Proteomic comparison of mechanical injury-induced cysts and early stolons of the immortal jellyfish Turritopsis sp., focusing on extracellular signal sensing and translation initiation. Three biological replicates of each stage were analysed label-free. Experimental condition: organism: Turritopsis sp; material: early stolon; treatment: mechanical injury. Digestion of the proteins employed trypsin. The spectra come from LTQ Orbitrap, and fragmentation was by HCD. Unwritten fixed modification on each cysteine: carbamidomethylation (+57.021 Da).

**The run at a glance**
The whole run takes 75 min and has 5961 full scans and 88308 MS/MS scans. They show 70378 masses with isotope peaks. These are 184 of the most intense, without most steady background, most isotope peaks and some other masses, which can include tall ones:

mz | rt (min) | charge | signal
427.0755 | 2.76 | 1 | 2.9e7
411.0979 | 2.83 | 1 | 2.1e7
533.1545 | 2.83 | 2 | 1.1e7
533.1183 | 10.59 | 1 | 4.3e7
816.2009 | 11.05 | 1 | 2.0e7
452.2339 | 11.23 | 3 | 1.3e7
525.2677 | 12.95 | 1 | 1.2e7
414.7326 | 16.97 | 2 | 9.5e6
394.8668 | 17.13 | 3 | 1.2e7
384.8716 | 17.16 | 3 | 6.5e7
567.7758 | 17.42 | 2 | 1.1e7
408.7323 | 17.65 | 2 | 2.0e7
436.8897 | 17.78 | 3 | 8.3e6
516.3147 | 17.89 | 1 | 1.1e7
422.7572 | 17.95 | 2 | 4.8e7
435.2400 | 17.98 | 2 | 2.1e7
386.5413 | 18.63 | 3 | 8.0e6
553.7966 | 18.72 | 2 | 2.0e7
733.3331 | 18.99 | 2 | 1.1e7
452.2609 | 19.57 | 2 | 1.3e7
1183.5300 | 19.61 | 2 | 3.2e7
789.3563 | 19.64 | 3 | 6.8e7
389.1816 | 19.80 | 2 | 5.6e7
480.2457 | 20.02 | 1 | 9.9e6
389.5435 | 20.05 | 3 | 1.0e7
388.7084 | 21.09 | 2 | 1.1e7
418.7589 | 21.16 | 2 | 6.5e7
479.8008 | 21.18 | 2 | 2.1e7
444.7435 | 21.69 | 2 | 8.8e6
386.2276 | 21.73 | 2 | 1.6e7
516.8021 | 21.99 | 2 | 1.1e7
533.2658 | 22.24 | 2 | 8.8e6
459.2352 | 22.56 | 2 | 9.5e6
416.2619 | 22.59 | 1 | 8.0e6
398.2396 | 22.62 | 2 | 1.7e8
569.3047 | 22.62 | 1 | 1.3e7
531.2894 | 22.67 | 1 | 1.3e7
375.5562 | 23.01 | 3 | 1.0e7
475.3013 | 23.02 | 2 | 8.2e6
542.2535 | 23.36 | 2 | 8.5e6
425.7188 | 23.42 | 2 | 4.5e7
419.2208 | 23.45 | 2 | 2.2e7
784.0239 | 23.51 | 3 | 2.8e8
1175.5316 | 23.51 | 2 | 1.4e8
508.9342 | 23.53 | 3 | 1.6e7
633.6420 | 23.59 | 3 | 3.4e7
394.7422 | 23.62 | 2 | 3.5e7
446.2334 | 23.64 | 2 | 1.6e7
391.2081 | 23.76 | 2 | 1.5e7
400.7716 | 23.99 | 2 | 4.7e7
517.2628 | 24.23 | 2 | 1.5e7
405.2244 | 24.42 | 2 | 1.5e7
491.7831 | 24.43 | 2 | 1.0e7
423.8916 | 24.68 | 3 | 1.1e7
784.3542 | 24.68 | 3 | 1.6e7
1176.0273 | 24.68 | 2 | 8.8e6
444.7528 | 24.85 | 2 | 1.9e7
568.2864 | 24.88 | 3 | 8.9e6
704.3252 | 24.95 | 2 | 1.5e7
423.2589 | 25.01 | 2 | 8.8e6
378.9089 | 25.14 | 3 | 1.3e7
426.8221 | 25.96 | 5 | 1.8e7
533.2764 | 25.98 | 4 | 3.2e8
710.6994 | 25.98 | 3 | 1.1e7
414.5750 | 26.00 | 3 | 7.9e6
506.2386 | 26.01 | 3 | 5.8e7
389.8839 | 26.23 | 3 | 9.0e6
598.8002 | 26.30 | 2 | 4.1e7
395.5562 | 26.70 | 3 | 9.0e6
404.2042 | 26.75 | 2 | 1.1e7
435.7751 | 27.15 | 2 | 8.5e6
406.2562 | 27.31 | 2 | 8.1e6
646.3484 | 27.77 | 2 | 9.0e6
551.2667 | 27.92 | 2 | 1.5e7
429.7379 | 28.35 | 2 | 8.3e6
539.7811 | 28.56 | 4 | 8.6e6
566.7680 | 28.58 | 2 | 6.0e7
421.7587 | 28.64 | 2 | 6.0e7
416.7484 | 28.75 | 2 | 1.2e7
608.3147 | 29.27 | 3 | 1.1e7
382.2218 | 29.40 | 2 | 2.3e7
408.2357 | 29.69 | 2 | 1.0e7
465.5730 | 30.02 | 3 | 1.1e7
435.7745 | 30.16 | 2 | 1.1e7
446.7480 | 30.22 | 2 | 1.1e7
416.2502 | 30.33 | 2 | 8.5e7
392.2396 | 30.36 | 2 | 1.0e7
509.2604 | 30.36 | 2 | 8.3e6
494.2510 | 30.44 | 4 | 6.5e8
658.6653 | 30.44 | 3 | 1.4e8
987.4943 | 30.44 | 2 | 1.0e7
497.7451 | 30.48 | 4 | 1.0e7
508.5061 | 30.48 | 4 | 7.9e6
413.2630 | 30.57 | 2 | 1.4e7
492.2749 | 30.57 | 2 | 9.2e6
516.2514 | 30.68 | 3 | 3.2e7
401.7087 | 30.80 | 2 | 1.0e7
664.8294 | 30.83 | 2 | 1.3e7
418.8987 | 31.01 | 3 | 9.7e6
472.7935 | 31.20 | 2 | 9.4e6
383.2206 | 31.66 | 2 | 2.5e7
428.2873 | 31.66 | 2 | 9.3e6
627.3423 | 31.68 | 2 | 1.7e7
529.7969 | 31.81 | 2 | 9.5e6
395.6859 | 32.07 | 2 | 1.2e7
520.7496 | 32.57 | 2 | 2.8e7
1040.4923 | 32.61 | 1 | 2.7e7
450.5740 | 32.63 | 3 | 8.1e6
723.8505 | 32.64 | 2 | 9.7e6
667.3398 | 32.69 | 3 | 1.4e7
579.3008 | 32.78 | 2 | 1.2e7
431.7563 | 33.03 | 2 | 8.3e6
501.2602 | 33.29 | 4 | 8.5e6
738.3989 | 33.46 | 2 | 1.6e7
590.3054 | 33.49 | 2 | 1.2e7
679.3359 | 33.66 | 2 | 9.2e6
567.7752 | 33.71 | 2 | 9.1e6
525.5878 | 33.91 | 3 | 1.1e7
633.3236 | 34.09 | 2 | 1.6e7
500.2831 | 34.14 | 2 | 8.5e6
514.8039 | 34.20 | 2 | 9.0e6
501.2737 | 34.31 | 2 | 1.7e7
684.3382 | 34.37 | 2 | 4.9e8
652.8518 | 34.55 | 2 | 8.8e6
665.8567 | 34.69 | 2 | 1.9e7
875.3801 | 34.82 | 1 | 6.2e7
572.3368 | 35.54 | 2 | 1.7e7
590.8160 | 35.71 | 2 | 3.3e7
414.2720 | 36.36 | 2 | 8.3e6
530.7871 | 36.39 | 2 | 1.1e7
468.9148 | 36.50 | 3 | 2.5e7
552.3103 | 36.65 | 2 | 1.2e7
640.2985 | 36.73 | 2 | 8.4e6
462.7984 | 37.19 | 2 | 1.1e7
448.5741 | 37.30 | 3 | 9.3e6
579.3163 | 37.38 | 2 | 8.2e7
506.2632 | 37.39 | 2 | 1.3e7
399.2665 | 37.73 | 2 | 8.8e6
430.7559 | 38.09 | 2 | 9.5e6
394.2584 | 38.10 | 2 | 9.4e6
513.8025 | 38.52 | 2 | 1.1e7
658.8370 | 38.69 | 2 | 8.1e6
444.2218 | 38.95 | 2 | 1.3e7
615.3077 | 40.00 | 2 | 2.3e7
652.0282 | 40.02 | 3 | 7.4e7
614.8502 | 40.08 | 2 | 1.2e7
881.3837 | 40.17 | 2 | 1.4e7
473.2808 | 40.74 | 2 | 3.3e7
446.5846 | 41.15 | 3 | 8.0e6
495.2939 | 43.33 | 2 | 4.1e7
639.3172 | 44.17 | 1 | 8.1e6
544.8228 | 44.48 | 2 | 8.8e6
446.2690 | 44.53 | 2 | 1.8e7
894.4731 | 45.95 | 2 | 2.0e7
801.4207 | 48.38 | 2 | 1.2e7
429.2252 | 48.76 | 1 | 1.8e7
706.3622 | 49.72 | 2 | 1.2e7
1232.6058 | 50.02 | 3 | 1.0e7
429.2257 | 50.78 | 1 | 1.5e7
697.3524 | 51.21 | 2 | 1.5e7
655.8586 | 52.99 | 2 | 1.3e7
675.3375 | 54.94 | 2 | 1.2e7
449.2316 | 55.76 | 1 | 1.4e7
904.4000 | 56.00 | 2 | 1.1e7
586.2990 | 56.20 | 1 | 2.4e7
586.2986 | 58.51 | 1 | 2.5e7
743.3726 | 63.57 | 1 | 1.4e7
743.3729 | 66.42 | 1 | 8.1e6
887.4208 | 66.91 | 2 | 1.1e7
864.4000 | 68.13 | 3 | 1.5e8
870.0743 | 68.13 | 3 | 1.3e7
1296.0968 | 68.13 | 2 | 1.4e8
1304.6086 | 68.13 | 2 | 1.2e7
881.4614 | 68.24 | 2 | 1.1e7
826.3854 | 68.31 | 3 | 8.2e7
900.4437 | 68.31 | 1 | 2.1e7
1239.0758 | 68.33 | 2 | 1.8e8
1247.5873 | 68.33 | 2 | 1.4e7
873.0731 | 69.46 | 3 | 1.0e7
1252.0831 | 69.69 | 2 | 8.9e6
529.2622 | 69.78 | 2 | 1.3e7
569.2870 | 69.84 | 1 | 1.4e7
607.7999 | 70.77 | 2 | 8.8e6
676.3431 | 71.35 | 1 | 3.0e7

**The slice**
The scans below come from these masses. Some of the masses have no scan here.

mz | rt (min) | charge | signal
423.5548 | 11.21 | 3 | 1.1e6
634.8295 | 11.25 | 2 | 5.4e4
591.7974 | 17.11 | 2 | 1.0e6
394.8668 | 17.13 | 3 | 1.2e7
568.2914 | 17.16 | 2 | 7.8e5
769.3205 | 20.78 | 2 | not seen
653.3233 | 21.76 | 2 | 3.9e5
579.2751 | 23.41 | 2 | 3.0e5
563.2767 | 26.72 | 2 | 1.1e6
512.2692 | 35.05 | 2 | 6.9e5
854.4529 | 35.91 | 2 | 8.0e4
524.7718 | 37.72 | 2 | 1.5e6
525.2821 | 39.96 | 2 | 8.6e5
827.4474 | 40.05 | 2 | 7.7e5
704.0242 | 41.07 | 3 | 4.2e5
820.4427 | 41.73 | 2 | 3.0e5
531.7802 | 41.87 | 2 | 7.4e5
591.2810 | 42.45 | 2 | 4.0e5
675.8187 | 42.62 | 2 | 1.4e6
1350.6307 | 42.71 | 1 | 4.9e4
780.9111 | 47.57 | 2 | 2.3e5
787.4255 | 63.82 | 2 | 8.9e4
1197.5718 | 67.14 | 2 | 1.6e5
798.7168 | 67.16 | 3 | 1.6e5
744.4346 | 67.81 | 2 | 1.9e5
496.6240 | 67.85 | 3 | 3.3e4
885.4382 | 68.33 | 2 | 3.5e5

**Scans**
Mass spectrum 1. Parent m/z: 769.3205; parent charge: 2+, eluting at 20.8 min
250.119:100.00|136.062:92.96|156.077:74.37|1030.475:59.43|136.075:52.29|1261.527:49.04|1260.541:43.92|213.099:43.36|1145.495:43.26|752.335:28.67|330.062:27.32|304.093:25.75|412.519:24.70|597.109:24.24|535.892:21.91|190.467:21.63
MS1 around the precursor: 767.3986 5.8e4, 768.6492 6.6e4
Matched peaks: [(136.075, "Imm-Y"), (156.077, "y1"), (213.099, "y2"), (250.119, "a2"), (1030.475, "y9"), (1145.495, "y10"), (1260.541, "y11")]
Peptide matches:
1. NYDDGTQDRPYGH, 90%

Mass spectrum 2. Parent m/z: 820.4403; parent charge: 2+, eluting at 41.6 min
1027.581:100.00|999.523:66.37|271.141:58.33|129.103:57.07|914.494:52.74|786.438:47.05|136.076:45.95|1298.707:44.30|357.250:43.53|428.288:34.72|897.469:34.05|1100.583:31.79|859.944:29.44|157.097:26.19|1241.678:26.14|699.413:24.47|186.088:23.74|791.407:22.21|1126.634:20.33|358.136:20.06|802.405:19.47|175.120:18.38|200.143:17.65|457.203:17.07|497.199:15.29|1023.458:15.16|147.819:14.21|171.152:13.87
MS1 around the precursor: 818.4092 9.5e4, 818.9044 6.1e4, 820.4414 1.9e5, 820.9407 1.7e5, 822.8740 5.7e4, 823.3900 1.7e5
Matched peaks: [(129.103, "a2"), (157.097, "b2"), (186.088, "internal NA"), (271.141, "b3"), (357.250, "y3"), (358.136, "internal NAGD"), (428.288, "y4"), (497.199, "b6-NH3"), (786.438, "y8"), (897.469, "y9-NH3"), (914.494, "y9"), (1027.581, "y10"), (1241.678, "y12"), (1298.707, "y13")]
Peptide matches:
1. GVNAGDVIQSGVDAPIK, 99%

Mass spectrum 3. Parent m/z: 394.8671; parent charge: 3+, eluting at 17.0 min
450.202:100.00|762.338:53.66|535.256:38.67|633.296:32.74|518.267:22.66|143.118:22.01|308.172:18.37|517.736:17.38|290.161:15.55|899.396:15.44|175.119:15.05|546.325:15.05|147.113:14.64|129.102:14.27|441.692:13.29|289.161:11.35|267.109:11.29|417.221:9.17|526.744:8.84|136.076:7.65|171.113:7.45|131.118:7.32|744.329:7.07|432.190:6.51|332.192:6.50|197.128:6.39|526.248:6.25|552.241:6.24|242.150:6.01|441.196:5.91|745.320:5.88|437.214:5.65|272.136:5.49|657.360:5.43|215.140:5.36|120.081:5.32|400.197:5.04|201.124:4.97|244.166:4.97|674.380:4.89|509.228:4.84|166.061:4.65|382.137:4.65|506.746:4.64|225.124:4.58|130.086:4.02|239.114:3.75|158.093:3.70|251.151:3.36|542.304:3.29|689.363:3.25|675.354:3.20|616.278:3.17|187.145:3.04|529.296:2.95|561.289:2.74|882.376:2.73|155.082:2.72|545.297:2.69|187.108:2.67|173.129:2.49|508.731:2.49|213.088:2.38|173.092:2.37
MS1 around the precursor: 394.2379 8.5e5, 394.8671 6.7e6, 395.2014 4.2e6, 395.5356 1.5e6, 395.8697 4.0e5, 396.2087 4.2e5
Matched peaks: [(143.118, "a2"), (158.093, "y1-NH3"), (171.113, "b2"), (175.119, "y1"), (239.114, "internal HE-CO"), (251.151, "internal IH"), (267.109, "internal HE"), (272.136, "y2-NH3"), (289.161, "y2"), (308.172, "internal GIH"), (382.137, "internal HED"), (400.197, "y3-NH3"), (417.221, "y3"), (437.214, "internal GIHE"), (441.196, "y7-H2O²⁺"), (441.692, "y7-NH3²⁺"), (450.202, "y7²⁺"), (506.746, "y8²⁺"), (518.267, "y4"), (526.248, "y9-H2O²⁺"), (526.744, "y9-NH3²⁺"), (535.256, "y9²⁺"), (633.296, "y5"), (744.329, "y6-H2O"), (762.338, "y6"), (882.376, "y7-NH3"), (899.396, "y7")]
Peptide matches:
1. LGIHEDTQNR, 99%

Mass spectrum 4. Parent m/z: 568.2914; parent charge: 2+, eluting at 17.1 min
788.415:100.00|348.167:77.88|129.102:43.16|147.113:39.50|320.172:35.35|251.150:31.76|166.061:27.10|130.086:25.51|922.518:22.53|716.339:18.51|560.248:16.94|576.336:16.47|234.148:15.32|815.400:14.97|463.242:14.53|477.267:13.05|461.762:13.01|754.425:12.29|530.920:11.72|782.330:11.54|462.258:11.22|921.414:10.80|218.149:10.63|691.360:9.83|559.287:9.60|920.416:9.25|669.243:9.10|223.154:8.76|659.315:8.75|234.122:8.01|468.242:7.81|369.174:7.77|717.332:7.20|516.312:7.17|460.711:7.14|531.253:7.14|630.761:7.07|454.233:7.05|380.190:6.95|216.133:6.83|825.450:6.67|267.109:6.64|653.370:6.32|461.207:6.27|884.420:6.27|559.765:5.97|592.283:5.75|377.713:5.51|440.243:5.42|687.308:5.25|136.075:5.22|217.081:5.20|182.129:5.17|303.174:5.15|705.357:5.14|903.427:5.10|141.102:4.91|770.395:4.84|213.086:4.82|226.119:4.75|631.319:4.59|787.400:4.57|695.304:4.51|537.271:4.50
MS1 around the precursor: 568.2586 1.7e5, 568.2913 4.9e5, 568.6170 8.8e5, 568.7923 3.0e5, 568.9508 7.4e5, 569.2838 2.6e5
Matched peaks: [(129.102, "y1-H2O"), (130.086, "y1-NH3"), (147.113, "y1"), (213.086, "internal PD"), (216.133, "y2-H2O"), (234.148, "y2"), (320.172, "a3"), (348.167, "b3"), (369.174, "internal PDVG"), (454.233, "y9-H2O²⁺"), (463.242, "y9²⁺"), (468.242, "internal PDVGV"), (477.267, "y5"), (559.287, "prec-H2O²⁺"), (560.248, "b5"), (576.336, "y6"), (631.319, "a6"), (659.315, "b6"), (691.360, "y7"), (716.339, "b7"), (788.415, "y8"), (815.400, "b8"), (884.420, "b9-H2O")]
Peptide matches:
1. (pyro)-QVHPDVGVSSK, 99%

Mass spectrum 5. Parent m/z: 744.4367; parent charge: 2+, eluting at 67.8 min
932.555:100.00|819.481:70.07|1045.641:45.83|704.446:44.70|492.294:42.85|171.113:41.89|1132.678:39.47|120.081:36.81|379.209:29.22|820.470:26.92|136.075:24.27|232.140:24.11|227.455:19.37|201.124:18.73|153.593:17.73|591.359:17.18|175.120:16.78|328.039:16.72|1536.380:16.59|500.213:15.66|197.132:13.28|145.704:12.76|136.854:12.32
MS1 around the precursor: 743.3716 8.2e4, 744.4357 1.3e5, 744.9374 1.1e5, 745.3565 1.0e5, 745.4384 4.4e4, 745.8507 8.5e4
Matched peaks: [(120.081, "Imm-F"), (171.113, "b2"), (175.120, "y1"), (201.124, "internal SL"), (232.140, "y2"), (379.209, "y3"), (492.294, "y4"), (591.359, "y5"), (704.446, "y6"), (819.481, "y7"), (932.555, "y8"), (1045.641, "y9"), (1132.678, "y10")]
Peptide matches:
1. LGANSLLDLVIFGR, 99%

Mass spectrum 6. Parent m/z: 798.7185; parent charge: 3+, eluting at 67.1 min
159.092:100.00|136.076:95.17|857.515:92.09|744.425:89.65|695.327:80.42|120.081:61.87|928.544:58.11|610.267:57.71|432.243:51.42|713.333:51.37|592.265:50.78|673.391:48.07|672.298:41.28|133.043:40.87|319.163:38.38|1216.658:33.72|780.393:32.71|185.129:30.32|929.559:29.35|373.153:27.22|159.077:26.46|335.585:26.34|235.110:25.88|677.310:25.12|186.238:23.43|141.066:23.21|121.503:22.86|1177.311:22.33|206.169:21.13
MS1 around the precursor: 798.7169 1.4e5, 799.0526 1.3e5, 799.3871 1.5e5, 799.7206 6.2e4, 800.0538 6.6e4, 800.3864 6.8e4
Matched peaks: [(133.043, "Imm-C(cam)"), (136.076, "Imm-Y"), (159.077, "a2"), (159.092, "Imm-W"), (185.129, "internal AL"), (319.163, "y3"), (373.153, "b3"), (432.243, "y4"), (672.298, "b6"), (673.391, "y7"), (744.425, "y8"), (857.515, "y9"), (928.544, "y10"), (1216.658, "y12")]
Peptide matches:
1. GEWEGIDVEYCQALAAAVLGDK, 90%

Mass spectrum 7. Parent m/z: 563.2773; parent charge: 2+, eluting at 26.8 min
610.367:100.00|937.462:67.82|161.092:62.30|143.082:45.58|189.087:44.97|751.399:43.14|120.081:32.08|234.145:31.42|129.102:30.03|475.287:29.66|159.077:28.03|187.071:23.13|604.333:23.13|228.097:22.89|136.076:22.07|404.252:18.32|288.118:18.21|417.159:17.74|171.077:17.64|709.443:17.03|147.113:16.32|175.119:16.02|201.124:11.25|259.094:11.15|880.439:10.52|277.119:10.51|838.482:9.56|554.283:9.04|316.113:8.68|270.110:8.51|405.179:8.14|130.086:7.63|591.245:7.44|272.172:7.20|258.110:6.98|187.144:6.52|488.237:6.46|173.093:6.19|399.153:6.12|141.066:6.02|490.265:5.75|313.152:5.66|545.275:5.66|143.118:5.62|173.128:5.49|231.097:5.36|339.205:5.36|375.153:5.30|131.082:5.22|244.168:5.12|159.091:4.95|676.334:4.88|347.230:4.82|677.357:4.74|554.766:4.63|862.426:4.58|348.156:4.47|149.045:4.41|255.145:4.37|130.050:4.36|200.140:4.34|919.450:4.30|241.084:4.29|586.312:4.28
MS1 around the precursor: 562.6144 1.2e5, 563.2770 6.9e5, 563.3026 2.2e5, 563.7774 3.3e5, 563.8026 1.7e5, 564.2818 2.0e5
Matched peaks: [(120.081, "Imm-F"), (129.102, "y1-H2O"), (130.086, "y1-NH3"), (131.082, "internal TG-CO"), (141.066, "internal TG-H2O"), (147.113, "y1"), (159.077, "internal TG"), (161.092, "a2"), (171.077, "b2-H2O"), (173.128, "internal IS-CO"), (187.071, "internal GE"), (189.087, "b2"), (201.124, "internal IS"), (228.097, "b3-H2O"), (234.145, "y2"), (258.110, "internal EAG"), (270.110, "internal TGE-H2O"), (277.119, "internal EF"), (288.118, "internal TGE"), (347.230, "y3"), (348.156, "internal FEA"), (375.153, "b4"), (404.252, "y4"), (405.179, "internal FEAG"), (475.287, "y5"), (554.766, "prec-NH3²⁺"), (604.333, "y6"), (751.399, "y7"), (862.426, "y8-H2O"), (880.439, "y8"), (919.450, "y9-H2O"), (937.462, "y9")]
Peptide matches:
1. STGEFEAGISK, 99%

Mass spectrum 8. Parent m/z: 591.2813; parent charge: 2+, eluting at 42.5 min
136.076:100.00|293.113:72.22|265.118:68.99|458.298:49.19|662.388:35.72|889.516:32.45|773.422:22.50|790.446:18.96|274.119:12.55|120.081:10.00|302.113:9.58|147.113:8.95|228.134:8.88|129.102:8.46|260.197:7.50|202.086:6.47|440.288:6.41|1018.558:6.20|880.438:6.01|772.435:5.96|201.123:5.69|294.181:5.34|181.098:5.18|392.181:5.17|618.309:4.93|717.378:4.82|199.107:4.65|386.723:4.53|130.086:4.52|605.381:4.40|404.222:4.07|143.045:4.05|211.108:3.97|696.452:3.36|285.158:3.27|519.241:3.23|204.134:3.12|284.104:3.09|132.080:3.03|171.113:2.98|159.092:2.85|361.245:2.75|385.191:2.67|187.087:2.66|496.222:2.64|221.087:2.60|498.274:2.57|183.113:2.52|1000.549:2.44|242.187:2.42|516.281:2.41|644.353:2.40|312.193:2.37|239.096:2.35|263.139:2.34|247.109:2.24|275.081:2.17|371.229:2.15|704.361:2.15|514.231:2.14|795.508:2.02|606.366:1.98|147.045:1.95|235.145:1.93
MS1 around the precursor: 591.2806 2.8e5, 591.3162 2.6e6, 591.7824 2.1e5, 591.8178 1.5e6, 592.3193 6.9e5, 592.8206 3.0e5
Matched peaks: [(129.102, "y1-H2O"), (130.086, "y1-NH3"), (136.076, "Imm-Y"), (147.113, "y1"), (159.092, "Imm-W"), (204.134, "y2"), (274.119, "a2"), (284.104, "b2-H2O"), (302.113, "b2"), (519.241, "y5"), (618.309, "y6"), (717.378, "y7"), (880.438, "y8")]
Peptide matches:
1. DWYVVDAEGK, 99%

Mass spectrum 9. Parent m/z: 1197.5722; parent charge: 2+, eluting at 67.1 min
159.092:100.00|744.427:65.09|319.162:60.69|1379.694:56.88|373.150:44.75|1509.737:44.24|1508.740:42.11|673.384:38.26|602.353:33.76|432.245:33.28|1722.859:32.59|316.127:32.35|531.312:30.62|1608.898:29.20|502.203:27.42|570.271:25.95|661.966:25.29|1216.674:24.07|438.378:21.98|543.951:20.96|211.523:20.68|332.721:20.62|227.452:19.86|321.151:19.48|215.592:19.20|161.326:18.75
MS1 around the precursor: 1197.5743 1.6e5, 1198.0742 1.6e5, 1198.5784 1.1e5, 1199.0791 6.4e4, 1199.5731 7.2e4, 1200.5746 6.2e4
Same neutral mass as scan 6, in a different charge state and at about the same time. The peaks in common include that scan's b3, y3, y4, y7 and y8.
Matched peaks: [(159.092, "Imm-W"), (316.127, "internal EW"), (319.162, "y3"), (373.150, "b3"), (432.245, "y4"), (502.203, "b4"), (531.312, "y5"), (602.353, "y6"), (673.384, "y7"), (744.427, "y8"), (1379.694, "y13"), (1508.740, "y14"), (1509.737, "y14 iso1"), (1722.859, "y16")]
Peptide matches:
1. GEWEGIDVEYCQALAAAVLGDK, 99%

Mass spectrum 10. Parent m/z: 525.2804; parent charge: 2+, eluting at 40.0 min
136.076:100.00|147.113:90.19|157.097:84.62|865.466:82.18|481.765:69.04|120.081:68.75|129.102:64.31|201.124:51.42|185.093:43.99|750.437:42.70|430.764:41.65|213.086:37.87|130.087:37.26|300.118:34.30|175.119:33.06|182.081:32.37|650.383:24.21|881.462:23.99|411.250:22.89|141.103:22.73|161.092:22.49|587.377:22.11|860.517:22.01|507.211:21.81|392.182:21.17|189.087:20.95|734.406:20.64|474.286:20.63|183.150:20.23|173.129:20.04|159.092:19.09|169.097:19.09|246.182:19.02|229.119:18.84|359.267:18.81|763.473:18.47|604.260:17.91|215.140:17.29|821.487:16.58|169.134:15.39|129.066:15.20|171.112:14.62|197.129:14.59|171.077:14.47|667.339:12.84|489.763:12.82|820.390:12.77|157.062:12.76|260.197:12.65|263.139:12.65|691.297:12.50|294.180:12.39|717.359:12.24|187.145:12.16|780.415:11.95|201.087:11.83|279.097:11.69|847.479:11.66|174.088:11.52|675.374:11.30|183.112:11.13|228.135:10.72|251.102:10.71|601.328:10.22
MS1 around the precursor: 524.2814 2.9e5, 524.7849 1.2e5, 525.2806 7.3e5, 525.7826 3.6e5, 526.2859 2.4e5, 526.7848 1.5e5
Matched peaks: [(129.102, "y1-H2O"), (130.087, "y1-NH3"), (136.076, "Imm-Y"), (147.113, "y1"), (157.097, "a2"), (185.093, "b2"), (246.182, "y2"), (300.118, "b3"), (359.267, "y3"), (392.182, "internal DYI"), (474.286, "y4"), (481.765, "y8²⁺"), (507.211, "internal DYID"), (587.377, "y5"), (604.260, "internal PDYID"), (691.297, "b6"), (750.437, "y6"), (865.466, "y7")]
Peptide matches:
1. SPDYIDIVK, 99%

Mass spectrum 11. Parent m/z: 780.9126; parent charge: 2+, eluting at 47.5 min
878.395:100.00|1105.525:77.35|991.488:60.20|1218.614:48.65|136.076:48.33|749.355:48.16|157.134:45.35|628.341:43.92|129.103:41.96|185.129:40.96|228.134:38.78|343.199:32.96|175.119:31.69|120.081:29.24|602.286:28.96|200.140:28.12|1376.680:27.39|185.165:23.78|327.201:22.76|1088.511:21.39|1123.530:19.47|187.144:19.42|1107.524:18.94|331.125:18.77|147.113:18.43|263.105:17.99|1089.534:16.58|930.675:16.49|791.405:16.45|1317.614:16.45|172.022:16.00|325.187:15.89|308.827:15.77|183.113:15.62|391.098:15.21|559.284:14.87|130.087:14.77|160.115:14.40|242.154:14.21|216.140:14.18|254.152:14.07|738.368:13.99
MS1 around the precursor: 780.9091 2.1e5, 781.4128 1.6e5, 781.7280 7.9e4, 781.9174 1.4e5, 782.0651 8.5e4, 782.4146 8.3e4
Matched peaks: none made
Peptide matches: none found

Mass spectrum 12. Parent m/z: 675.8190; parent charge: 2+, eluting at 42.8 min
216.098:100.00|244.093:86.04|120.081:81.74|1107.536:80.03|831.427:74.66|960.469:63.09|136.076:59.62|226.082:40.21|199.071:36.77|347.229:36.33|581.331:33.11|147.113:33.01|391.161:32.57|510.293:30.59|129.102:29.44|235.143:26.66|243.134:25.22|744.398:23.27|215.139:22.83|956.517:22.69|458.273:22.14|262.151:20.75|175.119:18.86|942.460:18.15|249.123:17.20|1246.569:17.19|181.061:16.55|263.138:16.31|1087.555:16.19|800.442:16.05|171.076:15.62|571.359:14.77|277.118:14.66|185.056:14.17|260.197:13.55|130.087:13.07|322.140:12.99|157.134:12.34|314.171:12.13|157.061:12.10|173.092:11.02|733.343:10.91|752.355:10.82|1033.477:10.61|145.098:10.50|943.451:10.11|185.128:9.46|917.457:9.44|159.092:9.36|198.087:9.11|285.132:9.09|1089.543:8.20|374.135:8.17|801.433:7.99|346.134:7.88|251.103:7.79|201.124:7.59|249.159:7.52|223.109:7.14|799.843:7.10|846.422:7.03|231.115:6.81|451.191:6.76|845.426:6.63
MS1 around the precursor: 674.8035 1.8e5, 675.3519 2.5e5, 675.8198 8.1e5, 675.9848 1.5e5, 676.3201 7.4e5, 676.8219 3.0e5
Matched peaks: [(120.081, "Imm-F"), (129.102, "y1-H2O"), (130.087, "y1-NH3"), (136.076, "Imm-Y"), (147.113, "y1"), (201.124, "internal SL"), (216.098, "a2"), (223.109, "internal SY-CO"), (226.082, "b2-H2O"), (244.093, "b2"), (249.123, "internal EF-CO"), (251.103, "internal SY"), (260.197, "y2"), (277.118, "internal EF"), (322.140, "internal SYA"), (347.229, "y3"), (374.135, "b3-NH3"), (391.161, "b3"), (510.293, "y4"), (581.331, "y5"), (744.398, "y6"), (831.427, "y7"), (942.460, "y8-H2O"), (960.469, "y8"), (1107.536, "y9")]
Peptide matches:
1. NEFESYAYSLK, 99%

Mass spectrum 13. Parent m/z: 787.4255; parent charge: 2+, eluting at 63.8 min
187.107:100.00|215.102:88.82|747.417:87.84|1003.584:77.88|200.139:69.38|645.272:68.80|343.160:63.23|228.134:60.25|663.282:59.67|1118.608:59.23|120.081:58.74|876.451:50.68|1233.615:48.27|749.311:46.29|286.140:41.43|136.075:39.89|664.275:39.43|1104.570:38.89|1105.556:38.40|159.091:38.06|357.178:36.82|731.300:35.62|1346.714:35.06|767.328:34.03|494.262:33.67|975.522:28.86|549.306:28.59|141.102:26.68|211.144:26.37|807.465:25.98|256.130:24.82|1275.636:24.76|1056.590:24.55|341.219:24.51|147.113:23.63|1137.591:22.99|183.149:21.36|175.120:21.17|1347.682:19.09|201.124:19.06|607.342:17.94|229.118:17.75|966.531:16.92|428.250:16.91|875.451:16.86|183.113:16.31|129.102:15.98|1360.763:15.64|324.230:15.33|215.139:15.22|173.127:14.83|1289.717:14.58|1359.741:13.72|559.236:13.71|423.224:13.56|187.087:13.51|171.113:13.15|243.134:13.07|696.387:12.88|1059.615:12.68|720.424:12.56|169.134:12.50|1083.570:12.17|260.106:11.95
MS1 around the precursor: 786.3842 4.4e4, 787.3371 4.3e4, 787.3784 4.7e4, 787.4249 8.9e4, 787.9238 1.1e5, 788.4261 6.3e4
Matched peaks: none made
Peptide matches: no reliable match

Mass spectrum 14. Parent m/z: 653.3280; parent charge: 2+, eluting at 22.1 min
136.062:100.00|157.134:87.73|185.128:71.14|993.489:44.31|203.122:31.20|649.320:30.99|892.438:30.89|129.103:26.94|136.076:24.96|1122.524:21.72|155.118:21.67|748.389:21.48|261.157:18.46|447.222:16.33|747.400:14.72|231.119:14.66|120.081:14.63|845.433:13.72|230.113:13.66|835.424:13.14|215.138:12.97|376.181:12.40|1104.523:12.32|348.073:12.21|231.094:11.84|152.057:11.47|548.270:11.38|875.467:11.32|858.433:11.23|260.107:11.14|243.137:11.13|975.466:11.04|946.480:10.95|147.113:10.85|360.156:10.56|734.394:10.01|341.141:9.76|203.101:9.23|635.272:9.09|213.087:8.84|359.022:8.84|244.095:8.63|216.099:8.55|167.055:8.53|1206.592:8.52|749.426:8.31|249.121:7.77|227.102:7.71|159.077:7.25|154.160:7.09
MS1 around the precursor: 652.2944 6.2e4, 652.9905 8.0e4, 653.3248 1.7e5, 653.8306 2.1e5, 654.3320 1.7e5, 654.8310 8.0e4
Matched peaks: [(129.103, "y1-H2O"), (147.113, "y1"), (203.122, "a2"), (231.119, "b2"), (261.157, "y2"), (360.156, "b3"), (747.400, "y7"), (858.433, "y8-NH3"), (875.467, "y8"), (946.480, "y9"), (1206.592, "y11")]
Peptide matches:
1. VMEAQGSQLTNK, 99%

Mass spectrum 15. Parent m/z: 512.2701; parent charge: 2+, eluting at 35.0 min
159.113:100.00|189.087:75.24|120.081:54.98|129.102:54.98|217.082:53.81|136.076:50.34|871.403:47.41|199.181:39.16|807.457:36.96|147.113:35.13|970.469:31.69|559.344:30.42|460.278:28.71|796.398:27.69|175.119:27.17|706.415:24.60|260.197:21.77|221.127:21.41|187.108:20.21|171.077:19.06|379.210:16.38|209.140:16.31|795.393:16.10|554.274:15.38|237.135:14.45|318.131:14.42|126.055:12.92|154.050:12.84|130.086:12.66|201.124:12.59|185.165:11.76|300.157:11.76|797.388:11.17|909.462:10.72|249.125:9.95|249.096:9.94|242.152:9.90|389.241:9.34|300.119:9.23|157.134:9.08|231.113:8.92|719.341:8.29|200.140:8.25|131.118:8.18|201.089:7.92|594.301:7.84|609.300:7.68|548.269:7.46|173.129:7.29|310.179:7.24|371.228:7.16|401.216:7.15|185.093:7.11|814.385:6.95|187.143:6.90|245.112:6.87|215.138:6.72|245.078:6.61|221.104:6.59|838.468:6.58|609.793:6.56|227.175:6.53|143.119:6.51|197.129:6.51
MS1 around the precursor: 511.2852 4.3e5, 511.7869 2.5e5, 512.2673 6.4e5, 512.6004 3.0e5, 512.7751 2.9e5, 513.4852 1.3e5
Matched peaks: [(120.081, "Imm-F"), (129.102, "y1-H2O"), (130.086, "y1-NH3"), (147.113, "y1"), (189.087, "a2"), (217.082, "b2"), (260.197, "y2"), (300.119, "b3-H2O"), (300.157, "internal VAE"), (318.131, "b3"), (371.228, "y3-H2O"), (389.241, "y3"), (460.278, "y4"), (559.344, "y5"), (706.415, "y6"), (807.457, "y7")]
Peptide matches:
1. SETFVAELK, 99%

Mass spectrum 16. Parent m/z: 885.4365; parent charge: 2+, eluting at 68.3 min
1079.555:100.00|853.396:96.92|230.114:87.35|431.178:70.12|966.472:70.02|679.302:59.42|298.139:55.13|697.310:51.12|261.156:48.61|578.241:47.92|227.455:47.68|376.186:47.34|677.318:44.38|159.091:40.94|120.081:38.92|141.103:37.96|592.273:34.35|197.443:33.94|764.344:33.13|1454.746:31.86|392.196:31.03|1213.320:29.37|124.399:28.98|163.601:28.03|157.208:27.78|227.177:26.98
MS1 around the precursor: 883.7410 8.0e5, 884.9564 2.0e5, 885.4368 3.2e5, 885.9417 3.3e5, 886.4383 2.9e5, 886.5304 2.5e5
Matched peaks: [(120.081, "Imm-F"), (227.177, "internal IL"), (261.156, "y2"), (298.139, "b3-H2O"), (376.186, "internal IDF"), (392.196, "y3"), (431.178, "b4"), (578.241, "b5"), (592.273, "y5"), (853.396, "y7"), (966.472, "y8"), (1079.555, "y9"), (1454.746, "y12")]
Peptide matches:
1. DSIDFILLNFAEMNK, 99%

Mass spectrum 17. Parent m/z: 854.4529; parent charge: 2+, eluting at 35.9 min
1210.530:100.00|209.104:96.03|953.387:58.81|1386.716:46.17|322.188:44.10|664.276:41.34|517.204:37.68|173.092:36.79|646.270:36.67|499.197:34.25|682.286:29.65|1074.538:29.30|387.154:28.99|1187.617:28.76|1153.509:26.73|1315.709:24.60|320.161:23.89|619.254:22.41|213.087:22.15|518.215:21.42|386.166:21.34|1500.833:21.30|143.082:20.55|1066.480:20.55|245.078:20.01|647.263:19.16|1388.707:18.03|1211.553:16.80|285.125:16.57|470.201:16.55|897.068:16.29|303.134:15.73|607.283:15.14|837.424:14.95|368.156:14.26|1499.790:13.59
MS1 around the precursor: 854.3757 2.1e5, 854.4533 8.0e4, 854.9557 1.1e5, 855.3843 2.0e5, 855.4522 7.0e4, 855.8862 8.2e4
Matched peaks: [(209.104, "b2"), (322.188, "b3"), (386.166, "internal EQAG"), (1074.538, "y9"), (1187.617, "y10"), (1386.716, "y12"), (1388.707, "b13-NH3"), (1499.790, "y13")]
Peptide matches:
1. AHIAQLCEQAGLLQR, 90%

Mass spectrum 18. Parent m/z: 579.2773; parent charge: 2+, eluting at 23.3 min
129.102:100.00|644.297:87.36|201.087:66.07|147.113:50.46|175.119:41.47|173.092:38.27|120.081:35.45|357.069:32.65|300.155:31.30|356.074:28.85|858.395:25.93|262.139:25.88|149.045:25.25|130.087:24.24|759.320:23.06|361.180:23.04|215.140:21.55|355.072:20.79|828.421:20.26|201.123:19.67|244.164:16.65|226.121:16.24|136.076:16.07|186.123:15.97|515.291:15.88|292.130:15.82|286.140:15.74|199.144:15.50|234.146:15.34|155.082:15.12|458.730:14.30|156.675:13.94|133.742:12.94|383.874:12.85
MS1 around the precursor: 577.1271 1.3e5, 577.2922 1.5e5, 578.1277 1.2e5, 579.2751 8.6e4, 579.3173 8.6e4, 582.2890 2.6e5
Matched peaks: [(173.092, "a2"), (175.119, "y1"), (201.087, "b2"), (300.155, "b3"), (361.180, "y3"), (644.297, "y6"), (759.320, "y7"), (858.395, "y8")]
Peptide matches:
1. AEVVDPADGER, 99%

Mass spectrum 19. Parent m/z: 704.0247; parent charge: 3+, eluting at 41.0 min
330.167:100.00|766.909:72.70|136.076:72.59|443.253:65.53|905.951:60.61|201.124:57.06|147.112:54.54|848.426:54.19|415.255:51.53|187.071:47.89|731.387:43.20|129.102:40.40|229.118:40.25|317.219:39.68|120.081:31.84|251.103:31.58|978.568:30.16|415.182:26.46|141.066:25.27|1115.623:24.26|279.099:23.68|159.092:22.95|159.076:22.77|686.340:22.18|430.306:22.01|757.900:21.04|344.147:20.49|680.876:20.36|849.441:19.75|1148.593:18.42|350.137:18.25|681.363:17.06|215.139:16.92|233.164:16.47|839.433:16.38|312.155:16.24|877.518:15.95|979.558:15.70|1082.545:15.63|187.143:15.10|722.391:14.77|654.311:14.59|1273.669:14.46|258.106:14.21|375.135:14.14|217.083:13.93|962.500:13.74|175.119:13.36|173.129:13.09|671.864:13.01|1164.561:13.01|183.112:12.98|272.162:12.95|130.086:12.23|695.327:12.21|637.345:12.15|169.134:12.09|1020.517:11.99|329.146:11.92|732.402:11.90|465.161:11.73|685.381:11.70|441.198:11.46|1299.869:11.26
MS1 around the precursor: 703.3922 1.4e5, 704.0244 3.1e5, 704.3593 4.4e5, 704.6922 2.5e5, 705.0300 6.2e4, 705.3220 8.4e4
Matched peaks: [(129.102, "y1-H2O"), (130.086, "y1-NH3"), (136.076, "Imm-Y"), (147.112, "y1"), (159.076, "a2"), (187.071, "b2"), (201.124, "internal DI-CO"), (229.118, "internal DI"), (251.103, "internal DY-CO"), (272.162, "a3"), (279.099, "internal DY"), (317.219, "y3"), (344.147, "internal DID"), (350.137, "internal DYA"), (415.182, "b4"), (430.306, "y4"), (637.345, "y12²⁺"), (671.864, "y13-H2O²⁺"), (680.876, "y13²⁺"), (722.391, "y14-H2O²⁺"), (731.387, "y14²⁺"), (757.900, "y15-H2O²⁺"), (766.909, "y15²⁺"), (839.433, "y16-H2O²⁺"), (848.426, "y16²⁺"), (877.518, "y8"), (905.951, "y17²⁺"), (962.500, "y18²⁺"), (978.568, "y9"), (1115.623, "y10"), (1273.669, "y12")]
Peptide matches:
1. ADIDYATSSAHTQYGVIGIK, 99%

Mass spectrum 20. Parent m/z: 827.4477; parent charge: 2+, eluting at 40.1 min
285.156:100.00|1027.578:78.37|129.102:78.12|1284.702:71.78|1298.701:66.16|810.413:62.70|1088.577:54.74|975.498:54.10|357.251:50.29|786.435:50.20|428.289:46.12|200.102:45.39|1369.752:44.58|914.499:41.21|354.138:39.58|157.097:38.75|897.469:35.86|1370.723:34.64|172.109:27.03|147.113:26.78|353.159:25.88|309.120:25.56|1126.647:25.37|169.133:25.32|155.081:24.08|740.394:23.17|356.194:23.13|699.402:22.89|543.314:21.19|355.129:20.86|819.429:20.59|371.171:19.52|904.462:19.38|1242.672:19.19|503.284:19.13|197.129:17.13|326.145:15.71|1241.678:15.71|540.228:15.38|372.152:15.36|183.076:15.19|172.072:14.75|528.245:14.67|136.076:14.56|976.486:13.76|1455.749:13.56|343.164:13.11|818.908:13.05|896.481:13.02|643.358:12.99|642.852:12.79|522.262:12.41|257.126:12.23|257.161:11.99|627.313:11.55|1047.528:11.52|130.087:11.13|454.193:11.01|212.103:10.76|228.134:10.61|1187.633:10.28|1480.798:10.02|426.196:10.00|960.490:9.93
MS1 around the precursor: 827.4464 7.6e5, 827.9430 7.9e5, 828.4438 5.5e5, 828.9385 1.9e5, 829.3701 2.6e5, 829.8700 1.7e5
Matched peaks: none made
Peptide matches: unknown

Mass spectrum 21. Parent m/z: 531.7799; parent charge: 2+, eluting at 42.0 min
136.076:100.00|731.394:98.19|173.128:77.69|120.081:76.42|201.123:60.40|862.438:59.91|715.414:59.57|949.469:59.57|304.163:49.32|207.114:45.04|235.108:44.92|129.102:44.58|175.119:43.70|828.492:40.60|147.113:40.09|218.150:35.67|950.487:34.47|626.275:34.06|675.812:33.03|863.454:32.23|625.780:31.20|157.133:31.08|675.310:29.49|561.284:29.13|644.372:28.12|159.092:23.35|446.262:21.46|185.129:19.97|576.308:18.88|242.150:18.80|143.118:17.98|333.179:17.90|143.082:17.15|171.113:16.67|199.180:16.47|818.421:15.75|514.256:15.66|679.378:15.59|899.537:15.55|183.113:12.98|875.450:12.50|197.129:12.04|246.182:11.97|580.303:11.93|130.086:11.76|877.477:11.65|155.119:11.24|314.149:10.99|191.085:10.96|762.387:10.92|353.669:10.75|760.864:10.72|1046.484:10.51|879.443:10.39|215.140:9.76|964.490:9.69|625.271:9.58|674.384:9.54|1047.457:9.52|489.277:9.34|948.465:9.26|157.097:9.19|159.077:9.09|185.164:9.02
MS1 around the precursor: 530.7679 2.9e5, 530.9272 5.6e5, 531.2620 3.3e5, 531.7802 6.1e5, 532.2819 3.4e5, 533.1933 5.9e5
Matched peaks: none made
Peptide matches: unknown

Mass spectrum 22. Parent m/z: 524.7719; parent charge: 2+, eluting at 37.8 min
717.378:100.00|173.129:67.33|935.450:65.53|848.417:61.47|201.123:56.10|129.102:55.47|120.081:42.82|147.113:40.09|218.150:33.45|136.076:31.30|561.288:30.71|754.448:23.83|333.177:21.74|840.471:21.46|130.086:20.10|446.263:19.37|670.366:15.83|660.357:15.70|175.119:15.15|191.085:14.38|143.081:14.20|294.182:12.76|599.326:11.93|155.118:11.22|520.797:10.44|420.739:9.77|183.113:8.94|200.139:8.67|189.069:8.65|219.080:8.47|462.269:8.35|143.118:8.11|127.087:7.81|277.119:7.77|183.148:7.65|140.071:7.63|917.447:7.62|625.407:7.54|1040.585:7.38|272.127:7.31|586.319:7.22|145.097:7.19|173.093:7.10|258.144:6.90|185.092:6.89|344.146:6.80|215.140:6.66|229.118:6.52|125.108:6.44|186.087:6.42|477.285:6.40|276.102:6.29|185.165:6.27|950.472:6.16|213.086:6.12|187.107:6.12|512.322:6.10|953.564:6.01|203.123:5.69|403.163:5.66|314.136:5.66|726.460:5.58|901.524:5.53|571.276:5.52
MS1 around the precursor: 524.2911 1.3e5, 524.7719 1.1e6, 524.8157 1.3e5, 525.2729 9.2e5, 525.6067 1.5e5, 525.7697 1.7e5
Matched peaks: [(129.102, "y1-H2O"), (130.086, "y1-NH3"), (147.113, "y1"), (173.129, "a2"), (183.113, "b2-H2O"), (189.069, "internal MG"), (191.085, "internal SM-CO"), (200.139, "y2-H2O"), (201.123, "b2"), (218.150, "y2"), (219.080, "internal SM"), (229.118, "internal DL"), (272.127, "internal GVD"), (276.102, "internal SMG"), (333.177, "y3"), (344.146, "internal DLD"), (403.163, "internal MGVD"), (446.263, "y4"), (561.288, "y5"), (660.357, "y6"), (717.378, "y7"), (848.417, "y8"), (917.447, "y9-H2O"), (935.450, "y9")]
Peptide matches:
1. LSMGVDLDAK, 99%

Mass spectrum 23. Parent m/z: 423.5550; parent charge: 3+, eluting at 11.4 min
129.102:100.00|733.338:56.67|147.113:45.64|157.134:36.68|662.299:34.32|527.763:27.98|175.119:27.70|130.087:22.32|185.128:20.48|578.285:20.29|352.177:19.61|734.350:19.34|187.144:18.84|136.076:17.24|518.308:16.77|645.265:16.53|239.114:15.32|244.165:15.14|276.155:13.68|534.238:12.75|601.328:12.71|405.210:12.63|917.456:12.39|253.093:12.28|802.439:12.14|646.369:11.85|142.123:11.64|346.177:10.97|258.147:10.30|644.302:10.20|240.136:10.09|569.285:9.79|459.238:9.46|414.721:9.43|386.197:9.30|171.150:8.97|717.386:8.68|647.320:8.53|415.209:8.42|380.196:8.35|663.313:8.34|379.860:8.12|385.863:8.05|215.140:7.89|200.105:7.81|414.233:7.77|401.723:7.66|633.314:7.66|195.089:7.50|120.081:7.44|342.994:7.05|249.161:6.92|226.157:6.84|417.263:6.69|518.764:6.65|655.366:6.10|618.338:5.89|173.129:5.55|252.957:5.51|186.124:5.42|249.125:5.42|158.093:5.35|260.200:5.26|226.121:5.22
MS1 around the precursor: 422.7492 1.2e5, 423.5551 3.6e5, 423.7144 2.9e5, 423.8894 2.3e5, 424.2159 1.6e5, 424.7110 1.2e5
Matched peaks: [(120.081, "Imm-F"), (158.093, "y1-NH3"), (175.119, "y1"), (187.144, "a2"), (215.140, "b2"), (352.177, "y8³⁺"), (385.863, "y9³⁺"), (386.197, "y9³⁺ iso1"), (401.723, "y6²⁺"), (417.263, "y3"), (459.238, "y7²⁺"), (518.308, "y4"), (518.764, "y8-H2O²⁺"), (527.763, "y8²⁺"), (569.285, "y9-H2O²⁺"), (578.285, "y9²⁺"), (655.366, "y5"), (733.338, "b6-H2O"), (802.439, "y6"), (917.456, "y7")]
Peptide matches:
1. LTHDFHTNKR, 99%

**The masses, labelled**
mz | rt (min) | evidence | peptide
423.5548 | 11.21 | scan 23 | LTHDFHTNKR
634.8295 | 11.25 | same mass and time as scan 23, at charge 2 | LTHDFHTNKR
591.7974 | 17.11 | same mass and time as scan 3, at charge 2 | LGIHEDTQNR
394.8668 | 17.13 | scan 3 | LGIHEDTQNR
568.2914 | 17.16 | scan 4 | (pyro)-QVHPDVGVSSK
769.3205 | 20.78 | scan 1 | NYDDGTQDRPYGH
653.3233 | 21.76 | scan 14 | VMEAQGSQLTNK
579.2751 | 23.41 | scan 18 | AEVVDPADGER
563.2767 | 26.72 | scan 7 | STGEFEAGISK
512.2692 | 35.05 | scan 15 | SETFVAELK
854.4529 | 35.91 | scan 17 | AHIAQLCEQAGLLQR
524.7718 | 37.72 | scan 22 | LSMGVDLDAK
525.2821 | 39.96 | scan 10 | SPDYIDIVK
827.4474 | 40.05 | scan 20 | unknown
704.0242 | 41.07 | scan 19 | ADIDYATSSAHTQYGVIGIK
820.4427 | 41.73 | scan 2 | GVNAGDVIQSGVDAPIK
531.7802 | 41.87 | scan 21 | unknown
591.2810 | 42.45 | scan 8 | DWYVVDAEGK
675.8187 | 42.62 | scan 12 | NEFESYAYSLK
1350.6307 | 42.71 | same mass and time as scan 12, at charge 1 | NEFESYAYSLK
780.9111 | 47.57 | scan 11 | unknown
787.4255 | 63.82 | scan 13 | unknown
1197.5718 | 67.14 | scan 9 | GEWEGIDVEYCQALAAAVLGDK
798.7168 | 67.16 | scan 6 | GEWEGIDVEYCQALAAAVLGDK
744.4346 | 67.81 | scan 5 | LGANSLLDLVIFGR
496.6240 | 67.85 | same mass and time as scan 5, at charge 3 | LGANSLLDLVIFGR
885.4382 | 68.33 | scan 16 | DSIDFILLNFAEMNK